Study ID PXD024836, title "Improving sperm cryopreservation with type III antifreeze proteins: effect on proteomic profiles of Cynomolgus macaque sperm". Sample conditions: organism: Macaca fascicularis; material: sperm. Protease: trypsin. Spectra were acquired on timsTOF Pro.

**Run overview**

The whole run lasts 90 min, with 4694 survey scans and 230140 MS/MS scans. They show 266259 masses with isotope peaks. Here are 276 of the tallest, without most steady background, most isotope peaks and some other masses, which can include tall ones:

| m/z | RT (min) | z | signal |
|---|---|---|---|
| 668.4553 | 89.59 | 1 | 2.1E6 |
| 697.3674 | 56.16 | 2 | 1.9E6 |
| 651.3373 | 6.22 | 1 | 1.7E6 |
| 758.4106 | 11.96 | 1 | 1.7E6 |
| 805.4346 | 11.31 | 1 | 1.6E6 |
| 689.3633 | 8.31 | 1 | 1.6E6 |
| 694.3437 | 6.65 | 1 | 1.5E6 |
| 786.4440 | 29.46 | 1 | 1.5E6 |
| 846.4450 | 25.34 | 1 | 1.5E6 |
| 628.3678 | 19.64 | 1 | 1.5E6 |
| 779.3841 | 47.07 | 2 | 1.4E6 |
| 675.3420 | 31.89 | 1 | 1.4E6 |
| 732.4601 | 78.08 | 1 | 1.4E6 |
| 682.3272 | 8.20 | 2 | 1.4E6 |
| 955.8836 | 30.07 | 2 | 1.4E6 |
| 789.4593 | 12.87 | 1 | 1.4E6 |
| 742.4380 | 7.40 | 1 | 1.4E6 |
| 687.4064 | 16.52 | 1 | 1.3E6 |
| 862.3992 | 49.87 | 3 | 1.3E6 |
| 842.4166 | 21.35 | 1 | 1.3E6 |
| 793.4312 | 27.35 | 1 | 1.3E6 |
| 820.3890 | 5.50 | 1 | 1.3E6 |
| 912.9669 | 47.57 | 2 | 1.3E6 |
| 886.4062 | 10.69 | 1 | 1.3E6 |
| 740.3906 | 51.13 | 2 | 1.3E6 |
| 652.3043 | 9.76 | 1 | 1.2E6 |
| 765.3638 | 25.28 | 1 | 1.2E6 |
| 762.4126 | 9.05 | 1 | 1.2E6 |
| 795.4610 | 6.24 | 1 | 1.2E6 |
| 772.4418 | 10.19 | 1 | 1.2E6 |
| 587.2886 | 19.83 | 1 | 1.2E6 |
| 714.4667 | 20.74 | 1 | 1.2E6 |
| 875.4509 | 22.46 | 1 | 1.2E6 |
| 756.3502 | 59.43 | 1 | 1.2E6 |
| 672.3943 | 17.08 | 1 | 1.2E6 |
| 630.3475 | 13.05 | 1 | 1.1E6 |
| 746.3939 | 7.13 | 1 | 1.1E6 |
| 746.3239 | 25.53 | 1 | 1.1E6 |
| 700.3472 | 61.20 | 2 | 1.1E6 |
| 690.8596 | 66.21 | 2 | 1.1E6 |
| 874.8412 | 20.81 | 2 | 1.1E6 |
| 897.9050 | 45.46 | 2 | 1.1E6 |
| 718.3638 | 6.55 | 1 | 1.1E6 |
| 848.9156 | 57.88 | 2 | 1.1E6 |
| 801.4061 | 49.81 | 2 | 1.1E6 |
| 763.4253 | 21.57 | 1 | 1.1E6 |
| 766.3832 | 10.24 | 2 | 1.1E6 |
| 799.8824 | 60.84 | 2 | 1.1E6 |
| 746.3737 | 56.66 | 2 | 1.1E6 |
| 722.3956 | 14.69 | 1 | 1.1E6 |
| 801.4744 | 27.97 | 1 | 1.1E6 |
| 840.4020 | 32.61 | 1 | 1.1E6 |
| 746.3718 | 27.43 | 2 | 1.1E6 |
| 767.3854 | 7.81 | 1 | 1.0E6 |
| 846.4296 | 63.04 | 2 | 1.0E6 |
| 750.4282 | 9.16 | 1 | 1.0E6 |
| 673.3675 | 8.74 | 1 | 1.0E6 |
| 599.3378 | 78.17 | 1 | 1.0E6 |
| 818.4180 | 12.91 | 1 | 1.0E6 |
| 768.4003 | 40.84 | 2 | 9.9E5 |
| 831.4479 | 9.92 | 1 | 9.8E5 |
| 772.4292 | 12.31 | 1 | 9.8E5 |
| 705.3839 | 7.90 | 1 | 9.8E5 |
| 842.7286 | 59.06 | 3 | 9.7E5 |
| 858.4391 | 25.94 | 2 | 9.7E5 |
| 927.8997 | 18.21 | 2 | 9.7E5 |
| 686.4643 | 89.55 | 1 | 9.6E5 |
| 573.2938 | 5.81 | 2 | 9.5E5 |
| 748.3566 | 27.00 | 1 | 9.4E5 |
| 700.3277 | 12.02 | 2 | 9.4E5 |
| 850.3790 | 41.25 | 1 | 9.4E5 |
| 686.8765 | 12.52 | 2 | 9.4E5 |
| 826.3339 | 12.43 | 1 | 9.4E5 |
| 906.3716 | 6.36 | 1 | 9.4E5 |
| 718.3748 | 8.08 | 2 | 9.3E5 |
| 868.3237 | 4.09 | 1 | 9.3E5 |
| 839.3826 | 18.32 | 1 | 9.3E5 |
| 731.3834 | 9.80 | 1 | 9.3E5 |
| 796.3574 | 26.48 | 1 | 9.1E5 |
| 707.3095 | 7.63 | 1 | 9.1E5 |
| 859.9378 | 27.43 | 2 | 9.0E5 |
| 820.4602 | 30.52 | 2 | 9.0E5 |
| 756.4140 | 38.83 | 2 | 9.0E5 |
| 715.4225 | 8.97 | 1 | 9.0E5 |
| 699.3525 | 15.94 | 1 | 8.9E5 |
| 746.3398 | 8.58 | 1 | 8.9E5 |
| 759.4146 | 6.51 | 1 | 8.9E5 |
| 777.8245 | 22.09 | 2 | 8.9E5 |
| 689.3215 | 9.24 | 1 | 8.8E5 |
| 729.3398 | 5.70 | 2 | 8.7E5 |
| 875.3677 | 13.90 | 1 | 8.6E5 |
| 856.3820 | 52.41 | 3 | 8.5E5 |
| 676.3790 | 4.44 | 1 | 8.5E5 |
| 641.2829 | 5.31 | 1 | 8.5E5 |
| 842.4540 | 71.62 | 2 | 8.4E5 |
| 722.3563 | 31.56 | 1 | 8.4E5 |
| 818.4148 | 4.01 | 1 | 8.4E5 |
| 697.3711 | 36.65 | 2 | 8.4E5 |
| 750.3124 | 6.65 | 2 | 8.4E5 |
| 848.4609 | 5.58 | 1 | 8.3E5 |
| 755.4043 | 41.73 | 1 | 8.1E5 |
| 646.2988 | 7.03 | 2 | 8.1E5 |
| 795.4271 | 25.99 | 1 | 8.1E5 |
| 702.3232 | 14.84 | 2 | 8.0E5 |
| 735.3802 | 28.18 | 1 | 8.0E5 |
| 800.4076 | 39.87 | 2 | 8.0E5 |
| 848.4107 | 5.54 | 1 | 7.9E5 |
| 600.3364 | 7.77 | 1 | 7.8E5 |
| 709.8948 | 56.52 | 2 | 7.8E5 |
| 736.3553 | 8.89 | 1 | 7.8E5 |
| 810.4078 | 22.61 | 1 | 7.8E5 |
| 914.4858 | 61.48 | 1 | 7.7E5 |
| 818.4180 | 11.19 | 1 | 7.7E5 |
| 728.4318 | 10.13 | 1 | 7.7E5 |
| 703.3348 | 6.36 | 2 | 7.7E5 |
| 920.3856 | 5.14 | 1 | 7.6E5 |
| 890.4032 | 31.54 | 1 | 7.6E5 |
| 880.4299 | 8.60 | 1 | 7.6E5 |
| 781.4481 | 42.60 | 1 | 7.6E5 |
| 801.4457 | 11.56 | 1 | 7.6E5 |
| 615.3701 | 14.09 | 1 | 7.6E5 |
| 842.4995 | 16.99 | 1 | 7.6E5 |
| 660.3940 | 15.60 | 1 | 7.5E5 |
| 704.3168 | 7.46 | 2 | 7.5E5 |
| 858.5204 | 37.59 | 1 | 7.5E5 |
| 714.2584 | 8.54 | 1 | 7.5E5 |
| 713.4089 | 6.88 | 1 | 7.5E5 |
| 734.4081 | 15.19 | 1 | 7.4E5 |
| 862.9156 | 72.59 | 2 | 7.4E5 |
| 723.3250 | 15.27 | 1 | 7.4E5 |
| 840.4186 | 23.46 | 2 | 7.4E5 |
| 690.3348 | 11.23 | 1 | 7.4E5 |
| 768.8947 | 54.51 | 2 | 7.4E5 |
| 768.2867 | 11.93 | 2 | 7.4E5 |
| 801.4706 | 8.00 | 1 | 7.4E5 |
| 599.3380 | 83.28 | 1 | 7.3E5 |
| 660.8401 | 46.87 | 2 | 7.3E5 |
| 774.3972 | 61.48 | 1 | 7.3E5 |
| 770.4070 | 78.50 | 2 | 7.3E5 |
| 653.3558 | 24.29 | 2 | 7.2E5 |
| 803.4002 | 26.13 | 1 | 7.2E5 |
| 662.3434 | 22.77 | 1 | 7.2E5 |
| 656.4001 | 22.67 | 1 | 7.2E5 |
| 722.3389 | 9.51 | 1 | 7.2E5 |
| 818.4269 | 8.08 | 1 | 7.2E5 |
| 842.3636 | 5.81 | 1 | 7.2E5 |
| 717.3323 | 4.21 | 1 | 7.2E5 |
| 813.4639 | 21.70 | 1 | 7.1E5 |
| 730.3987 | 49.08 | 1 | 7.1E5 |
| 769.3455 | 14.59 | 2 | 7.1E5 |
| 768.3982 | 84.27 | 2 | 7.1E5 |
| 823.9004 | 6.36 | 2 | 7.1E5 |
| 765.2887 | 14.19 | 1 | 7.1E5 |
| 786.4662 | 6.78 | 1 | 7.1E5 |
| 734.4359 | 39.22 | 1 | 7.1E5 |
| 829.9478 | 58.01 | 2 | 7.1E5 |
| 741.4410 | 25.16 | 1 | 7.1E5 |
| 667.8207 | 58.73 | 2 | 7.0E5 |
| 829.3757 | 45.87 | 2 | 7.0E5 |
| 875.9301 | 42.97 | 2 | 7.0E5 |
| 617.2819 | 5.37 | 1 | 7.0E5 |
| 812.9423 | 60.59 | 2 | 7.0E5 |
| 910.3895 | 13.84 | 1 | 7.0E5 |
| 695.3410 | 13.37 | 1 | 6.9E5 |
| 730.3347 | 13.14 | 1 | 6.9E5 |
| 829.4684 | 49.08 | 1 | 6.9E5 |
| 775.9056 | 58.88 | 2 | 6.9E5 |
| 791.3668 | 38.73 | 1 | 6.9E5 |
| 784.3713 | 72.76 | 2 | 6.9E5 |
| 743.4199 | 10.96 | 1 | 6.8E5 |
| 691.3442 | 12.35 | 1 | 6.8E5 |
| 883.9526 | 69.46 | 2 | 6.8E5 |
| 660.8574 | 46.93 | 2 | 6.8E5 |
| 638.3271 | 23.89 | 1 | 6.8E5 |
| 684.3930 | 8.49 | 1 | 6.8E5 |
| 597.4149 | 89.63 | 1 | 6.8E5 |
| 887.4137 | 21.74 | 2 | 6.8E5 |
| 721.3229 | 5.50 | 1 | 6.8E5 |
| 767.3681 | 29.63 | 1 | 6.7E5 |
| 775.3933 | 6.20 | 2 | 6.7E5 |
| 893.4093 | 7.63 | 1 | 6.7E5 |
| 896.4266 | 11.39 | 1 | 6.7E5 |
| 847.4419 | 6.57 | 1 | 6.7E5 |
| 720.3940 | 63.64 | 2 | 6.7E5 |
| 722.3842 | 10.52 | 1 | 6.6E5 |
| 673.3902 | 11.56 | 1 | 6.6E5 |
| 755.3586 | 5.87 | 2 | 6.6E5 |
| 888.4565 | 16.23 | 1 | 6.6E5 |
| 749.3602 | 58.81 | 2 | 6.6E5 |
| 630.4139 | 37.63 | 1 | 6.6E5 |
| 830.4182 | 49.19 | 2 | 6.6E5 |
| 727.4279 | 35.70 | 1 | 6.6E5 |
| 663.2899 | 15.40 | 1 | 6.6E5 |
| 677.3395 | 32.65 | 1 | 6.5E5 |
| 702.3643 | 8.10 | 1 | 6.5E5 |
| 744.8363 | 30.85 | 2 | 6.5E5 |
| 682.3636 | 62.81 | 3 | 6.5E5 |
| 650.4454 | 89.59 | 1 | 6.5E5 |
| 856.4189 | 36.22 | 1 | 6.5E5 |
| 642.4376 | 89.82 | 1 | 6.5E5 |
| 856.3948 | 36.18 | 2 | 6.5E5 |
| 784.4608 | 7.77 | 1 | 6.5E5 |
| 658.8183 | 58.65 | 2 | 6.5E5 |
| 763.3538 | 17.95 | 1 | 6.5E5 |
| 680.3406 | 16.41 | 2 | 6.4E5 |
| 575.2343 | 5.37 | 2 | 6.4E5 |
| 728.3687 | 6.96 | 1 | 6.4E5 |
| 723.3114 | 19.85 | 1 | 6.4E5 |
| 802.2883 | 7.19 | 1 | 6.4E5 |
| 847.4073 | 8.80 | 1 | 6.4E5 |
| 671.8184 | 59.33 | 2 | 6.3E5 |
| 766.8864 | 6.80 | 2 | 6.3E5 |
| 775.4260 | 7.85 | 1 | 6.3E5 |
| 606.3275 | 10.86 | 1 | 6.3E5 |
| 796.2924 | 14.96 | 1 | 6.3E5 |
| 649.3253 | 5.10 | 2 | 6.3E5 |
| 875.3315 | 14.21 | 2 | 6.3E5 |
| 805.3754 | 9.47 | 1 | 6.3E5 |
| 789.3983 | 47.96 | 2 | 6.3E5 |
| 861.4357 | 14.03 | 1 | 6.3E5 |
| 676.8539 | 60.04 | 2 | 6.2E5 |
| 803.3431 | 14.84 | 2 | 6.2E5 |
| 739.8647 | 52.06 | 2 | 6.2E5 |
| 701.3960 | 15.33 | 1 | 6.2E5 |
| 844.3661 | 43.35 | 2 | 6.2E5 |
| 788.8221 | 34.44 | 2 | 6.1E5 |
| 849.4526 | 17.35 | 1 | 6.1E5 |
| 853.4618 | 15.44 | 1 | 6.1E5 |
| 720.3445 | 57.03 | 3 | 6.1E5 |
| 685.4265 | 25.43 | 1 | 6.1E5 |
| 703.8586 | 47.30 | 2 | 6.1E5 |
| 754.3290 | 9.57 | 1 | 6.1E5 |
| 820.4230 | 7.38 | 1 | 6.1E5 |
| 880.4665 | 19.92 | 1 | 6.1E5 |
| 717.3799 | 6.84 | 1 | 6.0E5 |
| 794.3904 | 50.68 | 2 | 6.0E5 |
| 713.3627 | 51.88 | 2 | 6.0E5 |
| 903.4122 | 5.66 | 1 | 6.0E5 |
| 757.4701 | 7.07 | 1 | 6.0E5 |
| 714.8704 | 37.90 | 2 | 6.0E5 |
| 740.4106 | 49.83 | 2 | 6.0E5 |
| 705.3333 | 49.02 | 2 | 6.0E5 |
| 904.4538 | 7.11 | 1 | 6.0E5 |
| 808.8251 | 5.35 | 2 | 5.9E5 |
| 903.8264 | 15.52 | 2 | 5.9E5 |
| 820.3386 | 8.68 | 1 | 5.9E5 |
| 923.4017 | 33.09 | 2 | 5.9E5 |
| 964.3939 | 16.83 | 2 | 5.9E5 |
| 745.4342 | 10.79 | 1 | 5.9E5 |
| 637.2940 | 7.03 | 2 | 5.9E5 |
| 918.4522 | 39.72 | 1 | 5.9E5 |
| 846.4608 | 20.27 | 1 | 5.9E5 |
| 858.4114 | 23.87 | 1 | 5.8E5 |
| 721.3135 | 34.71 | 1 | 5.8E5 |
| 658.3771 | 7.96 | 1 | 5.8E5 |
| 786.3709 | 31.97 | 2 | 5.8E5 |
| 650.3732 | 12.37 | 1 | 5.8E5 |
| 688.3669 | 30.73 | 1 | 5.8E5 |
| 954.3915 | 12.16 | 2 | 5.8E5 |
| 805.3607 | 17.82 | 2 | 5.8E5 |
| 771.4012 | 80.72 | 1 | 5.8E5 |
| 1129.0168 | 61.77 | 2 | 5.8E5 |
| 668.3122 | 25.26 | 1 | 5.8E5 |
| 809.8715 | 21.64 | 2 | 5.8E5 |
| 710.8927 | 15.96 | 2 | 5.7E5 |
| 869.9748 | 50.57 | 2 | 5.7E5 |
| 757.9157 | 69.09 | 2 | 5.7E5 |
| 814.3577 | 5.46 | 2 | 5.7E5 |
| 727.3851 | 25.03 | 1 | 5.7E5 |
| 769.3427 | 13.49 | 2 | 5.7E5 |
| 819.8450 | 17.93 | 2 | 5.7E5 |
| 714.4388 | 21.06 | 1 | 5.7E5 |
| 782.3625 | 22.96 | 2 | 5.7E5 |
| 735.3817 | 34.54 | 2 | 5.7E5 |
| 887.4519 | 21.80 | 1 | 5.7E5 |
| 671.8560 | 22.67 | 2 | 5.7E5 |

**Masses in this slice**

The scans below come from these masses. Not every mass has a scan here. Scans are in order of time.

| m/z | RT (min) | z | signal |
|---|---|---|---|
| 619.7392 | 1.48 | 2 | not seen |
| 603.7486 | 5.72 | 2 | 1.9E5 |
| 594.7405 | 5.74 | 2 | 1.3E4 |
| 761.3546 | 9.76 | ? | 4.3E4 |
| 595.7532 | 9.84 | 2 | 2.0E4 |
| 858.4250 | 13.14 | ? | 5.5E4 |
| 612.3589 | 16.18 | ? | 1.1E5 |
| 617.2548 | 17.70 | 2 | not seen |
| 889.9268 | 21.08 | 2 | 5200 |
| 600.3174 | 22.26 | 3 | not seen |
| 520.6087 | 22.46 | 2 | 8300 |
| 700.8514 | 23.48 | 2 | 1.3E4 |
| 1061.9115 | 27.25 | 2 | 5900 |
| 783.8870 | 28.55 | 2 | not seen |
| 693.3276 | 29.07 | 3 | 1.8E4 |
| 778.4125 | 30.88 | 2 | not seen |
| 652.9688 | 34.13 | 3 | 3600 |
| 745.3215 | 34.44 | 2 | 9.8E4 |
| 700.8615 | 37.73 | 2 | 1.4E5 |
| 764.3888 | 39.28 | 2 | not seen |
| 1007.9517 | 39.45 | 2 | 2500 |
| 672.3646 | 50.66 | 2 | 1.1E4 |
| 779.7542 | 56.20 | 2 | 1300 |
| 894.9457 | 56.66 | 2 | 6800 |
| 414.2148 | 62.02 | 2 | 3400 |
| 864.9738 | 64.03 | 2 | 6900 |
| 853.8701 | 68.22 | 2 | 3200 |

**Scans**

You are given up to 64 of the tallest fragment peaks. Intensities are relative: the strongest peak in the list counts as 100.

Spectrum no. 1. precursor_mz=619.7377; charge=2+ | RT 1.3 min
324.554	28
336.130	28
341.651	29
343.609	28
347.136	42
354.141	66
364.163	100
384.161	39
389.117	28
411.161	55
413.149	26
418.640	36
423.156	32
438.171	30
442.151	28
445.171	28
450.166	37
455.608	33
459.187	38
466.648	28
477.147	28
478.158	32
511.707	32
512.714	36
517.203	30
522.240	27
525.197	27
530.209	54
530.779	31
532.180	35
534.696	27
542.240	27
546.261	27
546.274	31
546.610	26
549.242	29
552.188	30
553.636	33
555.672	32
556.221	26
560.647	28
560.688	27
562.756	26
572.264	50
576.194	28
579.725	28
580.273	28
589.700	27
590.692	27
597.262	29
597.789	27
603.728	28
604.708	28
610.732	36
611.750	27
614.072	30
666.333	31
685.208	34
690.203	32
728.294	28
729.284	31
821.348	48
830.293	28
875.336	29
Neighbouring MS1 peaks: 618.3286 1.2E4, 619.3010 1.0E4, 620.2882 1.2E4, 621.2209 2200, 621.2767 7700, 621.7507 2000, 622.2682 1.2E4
Fragment annotation: 336.130 is b3-H2O+, 347.136 is y3-NH3+, 354.141 is b3+, 364.163 is y3+, 411.161 is b4+, 438.171 is b7++, 511.707 is y8++, 728.294 is b6+, 875.336 is b7+
Possible identities:
* SEHGW[Dioxidation]VM[Oxidation]C[Carbamidomethyl]GK (0.90)

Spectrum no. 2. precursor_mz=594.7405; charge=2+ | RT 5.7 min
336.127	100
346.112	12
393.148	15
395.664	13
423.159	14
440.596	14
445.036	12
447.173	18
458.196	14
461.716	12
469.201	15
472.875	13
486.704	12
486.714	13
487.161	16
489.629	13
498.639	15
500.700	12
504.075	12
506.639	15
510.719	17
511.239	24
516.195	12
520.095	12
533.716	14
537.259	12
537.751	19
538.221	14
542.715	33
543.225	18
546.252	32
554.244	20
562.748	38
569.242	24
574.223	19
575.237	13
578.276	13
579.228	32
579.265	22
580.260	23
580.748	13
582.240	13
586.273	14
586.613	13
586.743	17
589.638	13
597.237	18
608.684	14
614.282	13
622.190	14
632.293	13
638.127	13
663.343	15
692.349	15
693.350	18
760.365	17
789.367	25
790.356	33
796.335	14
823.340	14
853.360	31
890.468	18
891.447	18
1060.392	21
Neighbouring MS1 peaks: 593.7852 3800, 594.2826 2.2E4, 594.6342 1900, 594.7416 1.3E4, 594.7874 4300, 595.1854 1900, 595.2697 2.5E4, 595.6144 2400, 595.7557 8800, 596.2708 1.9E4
Fragment annotation: none made
Possible identities: no peptide assigned

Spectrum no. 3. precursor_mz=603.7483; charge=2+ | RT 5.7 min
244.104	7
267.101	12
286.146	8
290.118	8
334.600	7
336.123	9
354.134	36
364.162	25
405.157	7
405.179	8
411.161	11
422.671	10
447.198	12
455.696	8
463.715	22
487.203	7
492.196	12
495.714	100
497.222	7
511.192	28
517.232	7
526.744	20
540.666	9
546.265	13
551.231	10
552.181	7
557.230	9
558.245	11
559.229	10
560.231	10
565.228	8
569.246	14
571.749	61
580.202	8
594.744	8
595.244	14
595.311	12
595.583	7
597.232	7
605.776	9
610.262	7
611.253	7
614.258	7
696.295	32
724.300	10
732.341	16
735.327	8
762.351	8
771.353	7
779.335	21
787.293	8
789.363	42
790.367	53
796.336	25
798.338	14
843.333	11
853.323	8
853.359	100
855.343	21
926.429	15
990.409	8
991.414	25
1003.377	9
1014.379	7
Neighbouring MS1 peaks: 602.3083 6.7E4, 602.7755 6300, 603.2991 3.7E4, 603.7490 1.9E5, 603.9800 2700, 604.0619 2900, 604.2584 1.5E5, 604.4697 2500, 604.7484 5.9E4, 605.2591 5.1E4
Relative to scan 1, the neutral mass is about 31.98 Da lighter. Shared peaks include that scan's b3+, b4+ and y3+. Moved by the same mass, divided by the ion's charge: scan 1's y8++ to 495.714.
Fragment annotation: 290.118 is b5-H2O++, 336.123 is b3-H2O+, 354.134 is b3+, 364.162 is y3+, 411.161 is b4+, 447.198 is y4-CH4SO+, 463.715 is y8-CH4SO++, 487.203 is y8-NH3++, 495.714 is y8++, 511.192 is y4+, 546.265 is y5-CH4SO+, 551.231 is y9-H2O++, 560.231 is y9++, 571.749 is prec-CH4SO++, 594.744 is prec-H2O++, 595.244 is prec-NH3++, 597.232 is b5+, 610.262 is y5+, 696.295 is b6+, 732.341 is y6-CH4SO+, 779.335 is b7-CH4SO+, 789.363 is y7-CH4SO+, 796.336 is y6+, 843.333 is b7+, 853.359 is y7+, 990.409 is y8+, 1003.377 is b8+
Possible identities:
* SEHGWVM[Oxidation]C[Carbamidomethyl]GK (0.99)

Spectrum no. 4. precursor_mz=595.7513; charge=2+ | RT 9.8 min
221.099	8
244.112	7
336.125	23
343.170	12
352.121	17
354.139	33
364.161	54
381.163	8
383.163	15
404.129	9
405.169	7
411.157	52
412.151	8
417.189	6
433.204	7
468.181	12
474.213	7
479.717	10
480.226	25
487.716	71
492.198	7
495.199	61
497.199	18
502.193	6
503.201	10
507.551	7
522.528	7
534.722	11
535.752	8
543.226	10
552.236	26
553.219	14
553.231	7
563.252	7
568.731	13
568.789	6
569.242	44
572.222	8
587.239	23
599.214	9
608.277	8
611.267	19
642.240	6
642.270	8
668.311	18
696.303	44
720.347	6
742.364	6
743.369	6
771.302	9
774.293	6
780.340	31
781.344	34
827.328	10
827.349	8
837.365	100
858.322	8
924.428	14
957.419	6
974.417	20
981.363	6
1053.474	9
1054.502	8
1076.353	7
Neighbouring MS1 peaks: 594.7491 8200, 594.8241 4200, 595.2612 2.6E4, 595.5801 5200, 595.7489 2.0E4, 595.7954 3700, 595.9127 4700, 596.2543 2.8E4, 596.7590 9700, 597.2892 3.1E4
Relative to scan 3, the neutral mass is about 15.99 Da lighter. Shared peaks include that scan's b3+, b4+, b6+ and y3+. Moved by the same mass: scan 3's b7+ to 827.349, y4+ to 495.199, y6+ to 780.340, y7+ to 837.365, y8+ to 974.417.
Fragment annotation: 336.125 is b3-H2O+, 343.170 is int. GWV, 354.139 is b3+, 364.161 is y3+, 381.163 is int. HGW, 383.163 is a4+, 405.169 is b7-H2O++, 411.157 is b4+, 417.189 is int. WVM, 474.213 is int. GWVM, 480.226 is int. HGWV, 487.716 is y8++, 495.199 is y4+, 543.226 is y9-H2O++, 552.236 is y9++, 587.239 is prec-NH3++, 668.311 is a6+, 696.303 is b6+, 780.340 is y6+, 827.349 is b7+, 837.365 is y7+, 974.417 is y8+
Possible identities:
* SEHGWVMC[Carbamidomethyl]GK (0.99)

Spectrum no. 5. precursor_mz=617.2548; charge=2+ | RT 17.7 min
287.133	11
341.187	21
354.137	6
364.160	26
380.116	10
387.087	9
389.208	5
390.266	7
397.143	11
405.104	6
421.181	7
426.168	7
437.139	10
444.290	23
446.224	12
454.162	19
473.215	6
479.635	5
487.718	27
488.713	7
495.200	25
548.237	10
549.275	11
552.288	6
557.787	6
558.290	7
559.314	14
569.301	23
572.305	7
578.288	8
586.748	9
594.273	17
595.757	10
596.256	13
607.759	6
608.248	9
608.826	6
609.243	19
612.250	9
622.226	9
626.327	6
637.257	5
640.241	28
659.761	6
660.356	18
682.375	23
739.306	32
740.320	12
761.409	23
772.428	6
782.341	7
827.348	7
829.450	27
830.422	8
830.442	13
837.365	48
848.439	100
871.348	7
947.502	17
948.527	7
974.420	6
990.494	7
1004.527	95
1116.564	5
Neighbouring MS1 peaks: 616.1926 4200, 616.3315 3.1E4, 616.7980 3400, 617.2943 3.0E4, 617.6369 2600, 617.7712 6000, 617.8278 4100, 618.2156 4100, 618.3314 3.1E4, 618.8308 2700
Relative to scan 4, this peptide measures about 43.01 Da heavier. The peaks in common include scan 4's y3+, y4+, y7+, y8+ and y8++. Moved by the same mass: scan 4's b3+ to 397.143, b4+ to 454.162, b6+ to 739.306.
Fragment annotation: 364.160 is y3+, 397.143 is b3+, 426.168 is a4+, 454.162 is b4+, 487.718 is y8++, 495.200 is y4+, 594.273 is y5+, 608.248 is prec-H2O++, 612.250 is a5+, 622.226 is b5-H2O+, 640.241 is b5+, 739.306 is b6+, 837.365 is y7+, 974.420 is y8+
Possible identities:
* [Carbamyl]-SEHGWVMC[Carbamidomethyl]GK (0.85)

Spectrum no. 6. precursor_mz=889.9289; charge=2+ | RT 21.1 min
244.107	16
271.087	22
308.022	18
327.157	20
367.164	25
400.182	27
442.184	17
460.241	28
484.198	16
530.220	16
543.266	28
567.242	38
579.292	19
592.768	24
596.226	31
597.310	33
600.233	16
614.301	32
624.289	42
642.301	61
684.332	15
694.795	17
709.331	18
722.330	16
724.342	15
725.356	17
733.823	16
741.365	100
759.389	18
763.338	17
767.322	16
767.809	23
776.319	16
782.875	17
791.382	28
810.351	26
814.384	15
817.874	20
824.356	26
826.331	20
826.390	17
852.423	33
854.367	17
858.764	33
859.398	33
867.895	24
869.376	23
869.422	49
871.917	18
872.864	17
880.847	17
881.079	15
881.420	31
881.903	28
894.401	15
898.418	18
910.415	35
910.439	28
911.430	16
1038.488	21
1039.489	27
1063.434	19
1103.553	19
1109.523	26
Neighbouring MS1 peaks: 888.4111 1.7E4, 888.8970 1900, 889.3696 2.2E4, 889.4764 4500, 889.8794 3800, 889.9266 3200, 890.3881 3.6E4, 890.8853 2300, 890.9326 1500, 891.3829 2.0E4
Fragment annotation: 327.157 is b3+, 442.184 is b4+, 460.241 is y4+, 597.310 is y5+, 614.301 is a6+, 624.289 is b6-H2O+, 642.301 is b6+, 684.332 is y6+, 724.342 is b7-NH3+, 741.365 is b7+, 869.422 is b8+, 881.420 is prec-NH3++, 910.439 is y8+, 1038.488 is y9+, 1039.489 is y9+ 13C
Possible identities:
* PTQDSLVQPESHAQNK (0.85)

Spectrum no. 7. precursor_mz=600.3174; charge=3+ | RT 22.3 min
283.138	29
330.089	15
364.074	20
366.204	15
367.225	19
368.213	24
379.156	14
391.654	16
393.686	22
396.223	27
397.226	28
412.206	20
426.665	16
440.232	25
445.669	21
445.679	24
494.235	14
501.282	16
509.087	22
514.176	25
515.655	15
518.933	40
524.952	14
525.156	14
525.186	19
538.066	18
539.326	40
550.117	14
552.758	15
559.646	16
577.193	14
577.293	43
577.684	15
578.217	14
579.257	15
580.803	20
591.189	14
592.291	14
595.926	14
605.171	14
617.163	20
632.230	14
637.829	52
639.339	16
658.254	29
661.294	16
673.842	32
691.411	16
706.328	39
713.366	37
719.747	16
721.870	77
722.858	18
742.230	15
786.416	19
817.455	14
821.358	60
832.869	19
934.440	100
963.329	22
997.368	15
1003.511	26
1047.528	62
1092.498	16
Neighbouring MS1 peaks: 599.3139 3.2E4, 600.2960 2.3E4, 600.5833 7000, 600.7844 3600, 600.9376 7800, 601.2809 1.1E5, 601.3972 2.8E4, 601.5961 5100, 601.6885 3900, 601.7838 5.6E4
Fragment annotation: 283.138 is int. PAN, 396.223 is int. PANI, 440.232 is y4+, 577.293 is y5+, 580.803 is y10++, 637.829 is y11++, 639.339 is b6+, 706.328 is y6+, 713.366 is y13-NH3++, 721.870 is y13++, 821.358 is y7+, 934.440 is y8+, 1047.528 is y9+
Possible identities:
* DLKPANILLDEHGHAR (0.99)

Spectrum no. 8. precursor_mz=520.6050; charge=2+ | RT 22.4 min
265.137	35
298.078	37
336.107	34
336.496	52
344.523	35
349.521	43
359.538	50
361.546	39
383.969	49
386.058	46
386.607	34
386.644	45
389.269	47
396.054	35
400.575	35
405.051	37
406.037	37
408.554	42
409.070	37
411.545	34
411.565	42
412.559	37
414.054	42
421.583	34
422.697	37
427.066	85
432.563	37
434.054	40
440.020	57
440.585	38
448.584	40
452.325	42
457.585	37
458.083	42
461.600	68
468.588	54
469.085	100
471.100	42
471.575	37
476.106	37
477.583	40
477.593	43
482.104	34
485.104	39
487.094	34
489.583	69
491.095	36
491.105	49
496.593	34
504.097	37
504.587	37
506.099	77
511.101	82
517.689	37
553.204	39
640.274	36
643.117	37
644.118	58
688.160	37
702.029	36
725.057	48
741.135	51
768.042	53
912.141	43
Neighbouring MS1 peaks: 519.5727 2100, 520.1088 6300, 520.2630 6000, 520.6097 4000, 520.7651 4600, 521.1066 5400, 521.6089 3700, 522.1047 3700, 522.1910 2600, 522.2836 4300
Fragment annotation: none made
Possible identities: unknown

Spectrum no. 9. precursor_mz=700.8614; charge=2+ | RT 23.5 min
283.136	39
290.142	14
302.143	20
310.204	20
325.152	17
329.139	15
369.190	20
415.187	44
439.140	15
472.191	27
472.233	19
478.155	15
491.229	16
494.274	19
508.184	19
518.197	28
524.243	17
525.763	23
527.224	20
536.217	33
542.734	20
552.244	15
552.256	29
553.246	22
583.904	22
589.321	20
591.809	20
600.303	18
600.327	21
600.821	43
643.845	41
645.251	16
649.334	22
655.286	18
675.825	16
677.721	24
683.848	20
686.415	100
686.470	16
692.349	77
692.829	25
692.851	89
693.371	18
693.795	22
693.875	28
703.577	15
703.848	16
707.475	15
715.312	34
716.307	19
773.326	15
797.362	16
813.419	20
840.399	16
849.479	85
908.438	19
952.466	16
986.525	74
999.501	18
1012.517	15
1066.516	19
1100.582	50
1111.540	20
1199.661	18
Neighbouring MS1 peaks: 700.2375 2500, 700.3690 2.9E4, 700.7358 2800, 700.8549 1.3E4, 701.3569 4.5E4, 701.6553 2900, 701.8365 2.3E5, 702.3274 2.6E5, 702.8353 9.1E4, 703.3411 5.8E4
Fragment annotation: 283.136 is b3-H2O+, 290.142 is y2+, 415.187 is b4+, 472.191 is int. NHYG, 552.256 is b5+, 591.809 is y10-NH3++, 600.327 is y10++, 643.845 is y11++, 686.415 is y6+, 692.349 is prec-NH3++, 692.851 is prec-NH3++ 13C, 715.312 is b6+, 849.479 is y7+, 986.525 is y8+, 1100.582 is y9+, 1199.661 is y10+
Possible identities:
* NSVNHYGLLIDR (0.99)

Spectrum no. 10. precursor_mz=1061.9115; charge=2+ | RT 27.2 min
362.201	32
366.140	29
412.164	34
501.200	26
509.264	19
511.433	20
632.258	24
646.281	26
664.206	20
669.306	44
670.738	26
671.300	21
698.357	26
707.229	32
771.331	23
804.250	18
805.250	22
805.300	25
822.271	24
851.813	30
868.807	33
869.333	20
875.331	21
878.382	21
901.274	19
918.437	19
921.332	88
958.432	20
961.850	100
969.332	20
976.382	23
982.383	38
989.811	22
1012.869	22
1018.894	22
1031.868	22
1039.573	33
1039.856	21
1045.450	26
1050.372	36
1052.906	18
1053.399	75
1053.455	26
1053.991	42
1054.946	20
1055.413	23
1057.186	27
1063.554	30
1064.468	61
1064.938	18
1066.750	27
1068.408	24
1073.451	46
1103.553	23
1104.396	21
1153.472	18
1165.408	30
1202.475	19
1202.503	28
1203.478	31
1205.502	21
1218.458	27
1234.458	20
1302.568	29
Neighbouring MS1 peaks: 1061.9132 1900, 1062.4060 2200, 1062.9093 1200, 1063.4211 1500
Fragment annotation: 362.201 is y3+, 509.264 is y4+, 669.306 is y5+, 804.250 is b7-H2O+, 822.271 is b7+, 921.332 is b8+, 958.432 is y8+, 961.850 is y16++, 1050.372 is b9+, 1052.906 is prec-H2O++, 1053.399 is prec-NH3++, 1073.451 is y9+, 1165.408 is b10+, 1202.503 is y10+, 1234.458 is b11-H2O+
Possible identities:
* SLGEC[Carbamidomethyl]C[Carbamidomethyl]DVEDSTTC[Carbamidomethyl]FNTK (0.90)

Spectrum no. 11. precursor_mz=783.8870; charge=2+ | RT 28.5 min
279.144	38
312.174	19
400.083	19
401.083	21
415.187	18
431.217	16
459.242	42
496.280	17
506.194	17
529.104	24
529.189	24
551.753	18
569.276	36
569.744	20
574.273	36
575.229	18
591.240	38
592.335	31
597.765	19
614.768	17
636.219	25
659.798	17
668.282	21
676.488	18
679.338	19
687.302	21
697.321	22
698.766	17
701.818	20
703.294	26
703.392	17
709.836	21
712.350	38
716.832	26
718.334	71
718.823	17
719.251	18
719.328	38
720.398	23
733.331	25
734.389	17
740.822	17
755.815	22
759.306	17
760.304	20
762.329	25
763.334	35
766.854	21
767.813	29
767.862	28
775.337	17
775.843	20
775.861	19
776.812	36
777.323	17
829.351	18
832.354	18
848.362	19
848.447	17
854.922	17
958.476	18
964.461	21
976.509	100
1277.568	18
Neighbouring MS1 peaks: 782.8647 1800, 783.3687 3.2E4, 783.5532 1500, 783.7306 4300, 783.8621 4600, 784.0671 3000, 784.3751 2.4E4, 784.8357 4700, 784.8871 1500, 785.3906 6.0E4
Fragment annotation: 431.217 is y4+, 591.240 is y5+, 592.335 is b5+, 709.836 is b13-NH3++, 718.334 is b13++, 719.328 is y6+, 720.398 is b6+, 759.306 is y7-NH3+, 848.447 is b8+, 976.509 is b9+
Possible identities:
* EIVHIQAGQC[Carbamidomethyl]GNQI (0.20)
* EIVHLQAGQC[Carbamidomethyl]GNQI (0.20)
These differ only by I and L, which have the same mass.

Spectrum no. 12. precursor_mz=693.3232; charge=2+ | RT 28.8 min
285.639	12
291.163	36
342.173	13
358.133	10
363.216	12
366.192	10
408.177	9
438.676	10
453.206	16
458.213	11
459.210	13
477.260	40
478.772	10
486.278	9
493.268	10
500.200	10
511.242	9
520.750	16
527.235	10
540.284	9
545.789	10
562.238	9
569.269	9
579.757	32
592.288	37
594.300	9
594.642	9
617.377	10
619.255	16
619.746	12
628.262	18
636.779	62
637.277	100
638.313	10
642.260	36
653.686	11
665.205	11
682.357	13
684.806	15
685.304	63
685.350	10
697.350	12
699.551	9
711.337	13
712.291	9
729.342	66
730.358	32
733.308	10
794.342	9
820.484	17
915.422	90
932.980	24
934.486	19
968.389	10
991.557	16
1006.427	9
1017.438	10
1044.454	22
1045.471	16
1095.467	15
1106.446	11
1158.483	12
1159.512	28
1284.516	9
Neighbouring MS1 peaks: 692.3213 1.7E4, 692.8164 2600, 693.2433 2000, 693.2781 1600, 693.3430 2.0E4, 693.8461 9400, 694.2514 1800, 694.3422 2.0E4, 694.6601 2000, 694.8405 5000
Fragment annotation: 291.163 is y3+, 342.173 is b3+, 358.133 is int. NNE, 453.206 is b4-H2O+, 458.213 is y8++, 477.260 is y5+, 579.757 is y10++, 592.288 is y6+, 628.262 is y11-NH3++, 636.779 is y11++, 684.806 is prec-NH3++, 711.337 is y7-H2O+, 729.342 is y7+, 794.342 is b6+, 915.422 is y8+, 1044.454 is y9+, 1095.467 is b9+, 1158.483 is y10+
Possible identities:
* INNEWHDSVSGK (0.99)

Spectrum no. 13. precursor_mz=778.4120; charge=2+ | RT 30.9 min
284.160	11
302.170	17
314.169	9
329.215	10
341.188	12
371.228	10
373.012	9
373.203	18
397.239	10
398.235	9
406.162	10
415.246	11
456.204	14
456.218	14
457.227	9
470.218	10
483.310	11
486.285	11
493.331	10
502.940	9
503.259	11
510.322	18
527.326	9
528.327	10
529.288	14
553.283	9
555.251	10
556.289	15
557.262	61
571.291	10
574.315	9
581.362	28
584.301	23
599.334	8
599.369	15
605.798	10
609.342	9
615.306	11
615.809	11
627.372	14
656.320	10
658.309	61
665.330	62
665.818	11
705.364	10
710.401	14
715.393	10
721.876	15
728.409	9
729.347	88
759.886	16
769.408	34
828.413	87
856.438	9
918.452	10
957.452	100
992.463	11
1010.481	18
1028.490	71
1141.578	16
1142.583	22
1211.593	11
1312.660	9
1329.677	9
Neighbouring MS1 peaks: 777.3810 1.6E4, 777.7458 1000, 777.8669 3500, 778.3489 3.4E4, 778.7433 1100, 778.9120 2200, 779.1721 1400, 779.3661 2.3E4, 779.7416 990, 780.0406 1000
Fragment annotation: 284.160 is int. LTS-H2O, 302.170 is int. LTS, 314.169 is int. LAE, 341.188 is y3+, 373.203 is int. TSLA, 397.239 is b4-H2O+, 415.246 is b4+, 456.218 is y4+, 470.218 is y9-H2O++, 510.322 is b5-H2O+, 528.327 is b5+, 557.262 is y5+, 571.291 is y11++, 581.362 is b6-H2O+, 599.369 is b6+, 605.798 is y12-H2O++, 656.320 is y13-H2O++, 658.309 is y6+, 665.330 is y13++, 705.364 is b14++, 710.401 is b7-H2O+, 721.876 is y14++, 728.409 is b7+, 729.347 is y7+, 769.408 is prec-H2O++, 828.413 is y8+, 957.452 is y9+, 1010.481 is y10-H2O+, 1028.490 is y10+, 1141.578 is y11+, 1142.583 is y11+ 13C, 1211.593 is y12-NH3+
Possible identities:
* ILTSLAEVATTN[Deamidated]GHK (0.98)

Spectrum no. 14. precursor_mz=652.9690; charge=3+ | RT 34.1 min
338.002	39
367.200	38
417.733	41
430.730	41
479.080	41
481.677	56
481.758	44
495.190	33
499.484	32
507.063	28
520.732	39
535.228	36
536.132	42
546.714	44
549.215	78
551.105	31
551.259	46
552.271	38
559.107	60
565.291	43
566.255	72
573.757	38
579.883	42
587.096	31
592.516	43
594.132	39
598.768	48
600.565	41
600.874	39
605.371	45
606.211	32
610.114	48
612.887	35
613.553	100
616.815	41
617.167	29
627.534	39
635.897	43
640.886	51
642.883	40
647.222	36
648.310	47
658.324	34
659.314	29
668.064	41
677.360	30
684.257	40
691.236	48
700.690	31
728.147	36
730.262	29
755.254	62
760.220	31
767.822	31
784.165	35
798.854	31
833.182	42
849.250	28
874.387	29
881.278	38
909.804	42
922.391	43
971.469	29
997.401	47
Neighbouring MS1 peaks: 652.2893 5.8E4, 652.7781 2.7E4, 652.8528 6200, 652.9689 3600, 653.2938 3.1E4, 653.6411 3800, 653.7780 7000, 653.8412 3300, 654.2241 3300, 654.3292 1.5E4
Fragment annotation: 430.730 is b8++, 565.291 is b10-H2O++, 566.255 is y5+, 598.768 is y10++, 767.822 is b13-NH3++
Possible identities:
* LPDGHLQVTWEDC[Carbamidomethyl]TTGK (0.60)

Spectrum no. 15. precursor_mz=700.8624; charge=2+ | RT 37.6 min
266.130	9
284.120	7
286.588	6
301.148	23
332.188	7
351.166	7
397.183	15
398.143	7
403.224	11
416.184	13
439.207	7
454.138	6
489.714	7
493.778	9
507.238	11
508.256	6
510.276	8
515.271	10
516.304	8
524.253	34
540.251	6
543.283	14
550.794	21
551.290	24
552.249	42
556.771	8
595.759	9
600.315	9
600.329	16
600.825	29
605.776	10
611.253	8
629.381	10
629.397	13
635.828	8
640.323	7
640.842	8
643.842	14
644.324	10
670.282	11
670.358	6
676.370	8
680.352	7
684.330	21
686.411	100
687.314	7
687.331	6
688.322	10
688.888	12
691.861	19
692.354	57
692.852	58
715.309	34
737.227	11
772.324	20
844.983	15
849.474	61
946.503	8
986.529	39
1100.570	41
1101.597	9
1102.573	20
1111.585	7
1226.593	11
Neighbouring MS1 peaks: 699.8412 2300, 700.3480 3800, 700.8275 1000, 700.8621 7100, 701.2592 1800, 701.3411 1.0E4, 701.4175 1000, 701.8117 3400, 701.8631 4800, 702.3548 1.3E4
Same precursor as scan 9, but 14 min later. Shared peaks include that scan's b5+, b6+, y6+, y7+, y8+, y9+, y10++ and y11++.
Fragment annotation: 284.120 is b3-NH3+, 301.148 is b3+, 397.183 is b4-H2O+, 403.224 is y3+, 493.778 is y8++, 516.304 is y4+, 524.253 is a5+, 550.794 is y9++, 552.249 is b5+, 600.329 is y10++, 629.397 is y5+, 643.842 is y11++, 686.411 is y6+, 687.314 is a6+, 691.861 is prec-H2O++, 692.354 is prec-NH3++, 692.852 is prec-NH3++ 13C, 715.309 is b6+, 772.324 is b7+, 849.474 is y7+, 986.529 is y8+, 1100.570 is y9+, 1111.585 is b10+, 1226.593 is b11+
Possible identities:
* NSVNHYGLLIDR (0.99)

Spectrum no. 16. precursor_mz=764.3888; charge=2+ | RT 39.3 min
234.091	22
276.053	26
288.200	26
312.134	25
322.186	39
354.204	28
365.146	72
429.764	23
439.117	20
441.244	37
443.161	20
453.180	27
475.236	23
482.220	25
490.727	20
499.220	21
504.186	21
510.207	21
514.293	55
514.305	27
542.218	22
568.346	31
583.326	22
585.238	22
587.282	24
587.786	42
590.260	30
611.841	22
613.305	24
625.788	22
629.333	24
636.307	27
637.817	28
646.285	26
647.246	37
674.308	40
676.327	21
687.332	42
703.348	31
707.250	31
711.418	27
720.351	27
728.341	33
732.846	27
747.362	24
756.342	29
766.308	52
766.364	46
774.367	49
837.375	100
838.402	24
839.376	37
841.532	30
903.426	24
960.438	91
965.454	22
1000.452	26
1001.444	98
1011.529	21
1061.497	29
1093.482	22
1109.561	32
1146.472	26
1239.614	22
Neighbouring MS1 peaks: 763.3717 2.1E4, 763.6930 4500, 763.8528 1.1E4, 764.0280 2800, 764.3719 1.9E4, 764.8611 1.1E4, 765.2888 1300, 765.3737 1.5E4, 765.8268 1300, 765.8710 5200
Fragment annotation: 568.346 is y5+, 587.786 is b10++, 629.333 is b5+, 960.438 is b8+, 1061.497 is b9+
Possible identities:
* FRDPLESDTIVVH (0.25)

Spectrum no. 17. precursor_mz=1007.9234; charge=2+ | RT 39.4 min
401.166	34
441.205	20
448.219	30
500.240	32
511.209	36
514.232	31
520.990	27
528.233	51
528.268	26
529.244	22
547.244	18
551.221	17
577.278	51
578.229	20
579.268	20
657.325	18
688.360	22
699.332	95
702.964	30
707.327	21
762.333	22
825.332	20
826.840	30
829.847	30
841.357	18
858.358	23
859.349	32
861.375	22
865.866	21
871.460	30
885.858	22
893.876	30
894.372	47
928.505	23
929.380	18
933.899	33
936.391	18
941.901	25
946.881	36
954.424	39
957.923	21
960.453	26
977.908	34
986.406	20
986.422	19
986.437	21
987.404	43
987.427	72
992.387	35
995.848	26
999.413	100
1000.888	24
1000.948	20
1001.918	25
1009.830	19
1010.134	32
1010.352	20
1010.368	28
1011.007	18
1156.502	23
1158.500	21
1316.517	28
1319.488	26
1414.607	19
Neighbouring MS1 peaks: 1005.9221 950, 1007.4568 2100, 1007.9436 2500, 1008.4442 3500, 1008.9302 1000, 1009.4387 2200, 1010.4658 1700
Fragment annotation: 500.240 is a6+, 511.209 is b6-NH3+, 528.233 is b6+, 577.278 is y4+, 699.332 is b7+, 841.357 is b8-H2O+, 893.876 is y15++, 894.372 is y15++ 13C, 929.380 is b9-NH3+, 941.901 is y16-NH3++, 954.424 is y7+, 999.413 is prec-NH3++, 1156.502 is y9+, 1316.517 is y10+
Possible identities:
* DLGGNAK[Carbamyl]C[Carbamidomethyl]SDFTEEIC[Carbamidomethyl]R (0.40)

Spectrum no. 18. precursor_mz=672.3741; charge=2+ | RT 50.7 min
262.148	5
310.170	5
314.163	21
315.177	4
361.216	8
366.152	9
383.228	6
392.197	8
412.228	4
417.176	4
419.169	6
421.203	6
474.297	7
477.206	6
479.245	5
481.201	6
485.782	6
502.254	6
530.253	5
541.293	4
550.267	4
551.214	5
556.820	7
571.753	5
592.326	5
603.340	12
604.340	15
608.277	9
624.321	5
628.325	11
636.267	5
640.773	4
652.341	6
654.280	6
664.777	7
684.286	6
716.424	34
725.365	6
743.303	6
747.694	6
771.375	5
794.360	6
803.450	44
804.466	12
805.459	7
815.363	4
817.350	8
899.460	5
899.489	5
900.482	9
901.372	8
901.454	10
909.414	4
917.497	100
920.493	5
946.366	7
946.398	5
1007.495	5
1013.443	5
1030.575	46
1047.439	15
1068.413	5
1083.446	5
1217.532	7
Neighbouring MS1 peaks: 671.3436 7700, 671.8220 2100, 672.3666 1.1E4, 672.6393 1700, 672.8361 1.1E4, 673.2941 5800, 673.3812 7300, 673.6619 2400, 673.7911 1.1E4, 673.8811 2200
Fragment annotation: 262.148 is y2+, 361.216 is y3+, 474.297 is y4+, 541.293 is b5+, 556.820 is y10-NH3++, 603.340 is y5+, 628.325 is b6+, 716.424 is y6+, 803.450 is y7+, 899.489 is y8-H2O+, 917.497 is y8+, 1030.575 is y9+
Possible identities:
* VDVINSIEIVSR (0.99)

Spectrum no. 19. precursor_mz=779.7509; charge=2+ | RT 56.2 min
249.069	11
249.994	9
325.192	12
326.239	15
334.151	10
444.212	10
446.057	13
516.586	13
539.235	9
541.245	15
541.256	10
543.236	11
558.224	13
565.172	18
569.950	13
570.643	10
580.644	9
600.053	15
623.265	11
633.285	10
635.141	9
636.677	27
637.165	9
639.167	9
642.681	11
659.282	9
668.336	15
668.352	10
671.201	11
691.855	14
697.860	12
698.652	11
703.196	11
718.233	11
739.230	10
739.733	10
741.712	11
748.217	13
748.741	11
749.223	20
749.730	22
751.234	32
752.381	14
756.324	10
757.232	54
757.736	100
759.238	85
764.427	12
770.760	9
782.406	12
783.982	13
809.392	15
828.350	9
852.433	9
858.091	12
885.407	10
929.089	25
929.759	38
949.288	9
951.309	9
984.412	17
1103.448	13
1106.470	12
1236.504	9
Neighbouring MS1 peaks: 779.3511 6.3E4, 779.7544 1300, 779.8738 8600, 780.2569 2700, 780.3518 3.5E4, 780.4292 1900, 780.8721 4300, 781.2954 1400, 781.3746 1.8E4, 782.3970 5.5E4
Fragment annotation: none made
Possible identities: not identified

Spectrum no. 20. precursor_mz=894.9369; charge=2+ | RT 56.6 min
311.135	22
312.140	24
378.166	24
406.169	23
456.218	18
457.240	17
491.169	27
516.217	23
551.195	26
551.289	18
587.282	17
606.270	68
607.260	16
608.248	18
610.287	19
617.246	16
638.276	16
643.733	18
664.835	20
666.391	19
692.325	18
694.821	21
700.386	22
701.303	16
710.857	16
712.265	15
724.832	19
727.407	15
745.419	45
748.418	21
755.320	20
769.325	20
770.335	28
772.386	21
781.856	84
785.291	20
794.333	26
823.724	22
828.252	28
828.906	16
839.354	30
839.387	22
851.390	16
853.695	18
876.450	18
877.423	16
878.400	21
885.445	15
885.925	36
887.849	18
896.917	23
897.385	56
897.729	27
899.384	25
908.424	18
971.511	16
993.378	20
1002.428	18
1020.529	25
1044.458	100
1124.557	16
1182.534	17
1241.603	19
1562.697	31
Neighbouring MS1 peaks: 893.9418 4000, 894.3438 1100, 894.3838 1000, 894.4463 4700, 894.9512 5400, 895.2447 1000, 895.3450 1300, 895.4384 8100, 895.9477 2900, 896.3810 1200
Fragment annotation: 406.169 is int. FSGN, 606.270 is y5+, 727.407 is b7-H2O+, 745.419 is b7+, 769.325 is y6+, 781.856 is y13++, 885.925 is prec-H2O++, 897.385 is y7+, 1020.529 is b9+, 1044.458 is y8+, 1562.697 is y13+
Possible identities:
* IIFSGNLFQYQEDSK (0.90)

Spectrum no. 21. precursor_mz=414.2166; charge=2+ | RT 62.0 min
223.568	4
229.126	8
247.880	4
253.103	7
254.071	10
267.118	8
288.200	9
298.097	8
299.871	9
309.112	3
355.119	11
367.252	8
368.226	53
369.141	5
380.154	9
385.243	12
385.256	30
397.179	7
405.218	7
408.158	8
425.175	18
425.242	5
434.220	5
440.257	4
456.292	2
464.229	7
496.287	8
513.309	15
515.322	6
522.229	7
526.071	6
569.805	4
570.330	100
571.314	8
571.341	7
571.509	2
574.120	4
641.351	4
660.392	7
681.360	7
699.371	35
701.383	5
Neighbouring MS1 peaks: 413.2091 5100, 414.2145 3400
Fragment annotation: 288.200 is y2+, 298.097 is b3-NH3+, 355.119 is b4-NH3+, 368.226 is y3-NH3+, 385.256 is y3+, 425.175 is b5-H2O+, 456.292 is y4+, 496.287 is y5-NH3+, 513.309 is y5+, 522.229 is b6-H2O+, 570.330 is y6+, 681.360 is y7-H2O+, 699.371 is y7+
Possible identities:
* QEGGAPIR (0.99)

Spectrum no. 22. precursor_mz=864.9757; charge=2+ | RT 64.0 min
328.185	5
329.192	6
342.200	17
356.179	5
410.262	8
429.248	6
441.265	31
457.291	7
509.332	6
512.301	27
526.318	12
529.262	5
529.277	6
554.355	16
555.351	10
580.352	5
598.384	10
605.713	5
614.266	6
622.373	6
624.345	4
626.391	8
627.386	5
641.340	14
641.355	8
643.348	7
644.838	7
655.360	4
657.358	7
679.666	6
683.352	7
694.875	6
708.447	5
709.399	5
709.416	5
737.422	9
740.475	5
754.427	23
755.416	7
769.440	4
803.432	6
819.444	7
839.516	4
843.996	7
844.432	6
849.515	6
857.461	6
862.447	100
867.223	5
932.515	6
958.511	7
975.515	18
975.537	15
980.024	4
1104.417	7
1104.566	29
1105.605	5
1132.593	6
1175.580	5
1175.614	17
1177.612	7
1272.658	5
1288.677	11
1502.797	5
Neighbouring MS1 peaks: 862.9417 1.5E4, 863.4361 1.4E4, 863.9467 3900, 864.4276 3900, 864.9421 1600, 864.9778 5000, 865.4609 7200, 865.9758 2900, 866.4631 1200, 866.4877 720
Fragment annotation: 328.185 is int. LDV, 342.200 is b3+, 441.265 is b4+, 554.355 is b5+, 644.838 is y11++, 754.427 is b7+, 849.515 is b8-H2O+, 862.447 is y7+, 958.511 is y8-NH3+, 975.537 is y8+, 1104.566 is y9+, 1175.614 is y10+, 1288.677 is y11+, 1502.797 is y13+
Possible identities:
* ILDVLAEIPK[Carbamyl]NAAYR (0.85)

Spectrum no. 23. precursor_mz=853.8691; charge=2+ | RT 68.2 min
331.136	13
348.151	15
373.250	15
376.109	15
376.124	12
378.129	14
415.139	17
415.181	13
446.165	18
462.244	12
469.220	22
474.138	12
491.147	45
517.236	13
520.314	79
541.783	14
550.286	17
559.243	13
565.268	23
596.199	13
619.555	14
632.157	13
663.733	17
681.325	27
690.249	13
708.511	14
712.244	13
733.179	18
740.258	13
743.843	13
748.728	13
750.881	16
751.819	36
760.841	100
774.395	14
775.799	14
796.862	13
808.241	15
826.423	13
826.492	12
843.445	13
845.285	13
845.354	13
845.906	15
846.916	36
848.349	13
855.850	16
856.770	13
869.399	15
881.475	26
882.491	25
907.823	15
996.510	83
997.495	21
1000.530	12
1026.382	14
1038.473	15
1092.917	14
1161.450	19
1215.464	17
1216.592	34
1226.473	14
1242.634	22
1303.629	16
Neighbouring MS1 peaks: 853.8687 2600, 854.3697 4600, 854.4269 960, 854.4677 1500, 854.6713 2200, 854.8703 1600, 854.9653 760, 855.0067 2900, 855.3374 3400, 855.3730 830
Fragment annotation: 373.250 is y3+, 376.124 is int. AC[Carbamidomethyl]GS, 378.129 is int. DFD, 474.138 is b5-NH3+, 491.147 is b5+, 520.314 is y4+, 760.841 is y13++, 808.241 is b8-H2O+, 845.354 is prec-NH3++, 881.475 is y7+, 996.510 is y8+, 1216.592 is y10+, 1303.629 is y11+
Possible identities:
* N[Deamidated]AC[Carbamidomethyl]GSGYDFDVFVVR (0.70)

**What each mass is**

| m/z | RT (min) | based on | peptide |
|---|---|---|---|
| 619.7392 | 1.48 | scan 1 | SEHGW[Dioxidation]VM[Oxidation]C[Carbamidomethyl]GK |
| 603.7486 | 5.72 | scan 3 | SEHGWVM[Oxidation]C[Carbamidomethyl]GK |
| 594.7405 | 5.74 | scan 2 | unknown |
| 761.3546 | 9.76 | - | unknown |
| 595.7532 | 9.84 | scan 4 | SEHGWVMC[Carbamidomethyl]GK |
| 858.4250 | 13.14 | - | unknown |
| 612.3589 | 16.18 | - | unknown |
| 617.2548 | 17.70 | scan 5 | [Carbamyl]-SEHGWVMC[Carbamidomethyl]GK |
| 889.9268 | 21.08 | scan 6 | PTQDSLVQPESHAQNK |
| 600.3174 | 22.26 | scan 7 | DLKPANILLDEHGHAR |
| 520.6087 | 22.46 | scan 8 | unknown |
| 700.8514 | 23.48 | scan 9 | NSVNHYGLLIDR |
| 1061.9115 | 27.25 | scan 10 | SLGEC[Carbamidomethyl]C[Carbamidomethyl]DVEDSTTC[Carbamidomethyl]FNTK |
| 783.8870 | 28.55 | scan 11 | EIVHIQAGQC[Carbamidomethyl]GNQI (only a guess) |
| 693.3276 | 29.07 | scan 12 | INNEWHDSVSGK |
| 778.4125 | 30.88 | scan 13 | ILTSLAEVATTN[Deamidated]GHK |
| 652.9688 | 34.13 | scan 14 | LPDGHLQVTWEDC[Carbamidomethyl]TTGK (uncertain) |
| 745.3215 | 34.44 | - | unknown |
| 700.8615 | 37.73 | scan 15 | NSVNHYGLLIDR |
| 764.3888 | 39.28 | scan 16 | FRDPLESDTIVVH (only a guess) |
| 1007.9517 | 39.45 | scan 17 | DLGGNAK[Carbamyl]C[Carbamidomethyl]SDFTEEIC[Carbamidomethyl]R (only a guess) |
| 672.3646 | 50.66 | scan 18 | VDVINSIEIVSR |
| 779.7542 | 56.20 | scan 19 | unknown |
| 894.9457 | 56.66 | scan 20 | IIFSGNLFQYQEDSK |
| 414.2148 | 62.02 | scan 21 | QEGGAPIR |
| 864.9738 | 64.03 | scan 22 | ILDVLAEIPK[Carbamyl]NAAYR |
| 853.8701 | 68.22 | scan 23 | N[Deamidated]AC[Carbamidomethyl]GSGYDFDVFVVR (uncertain) |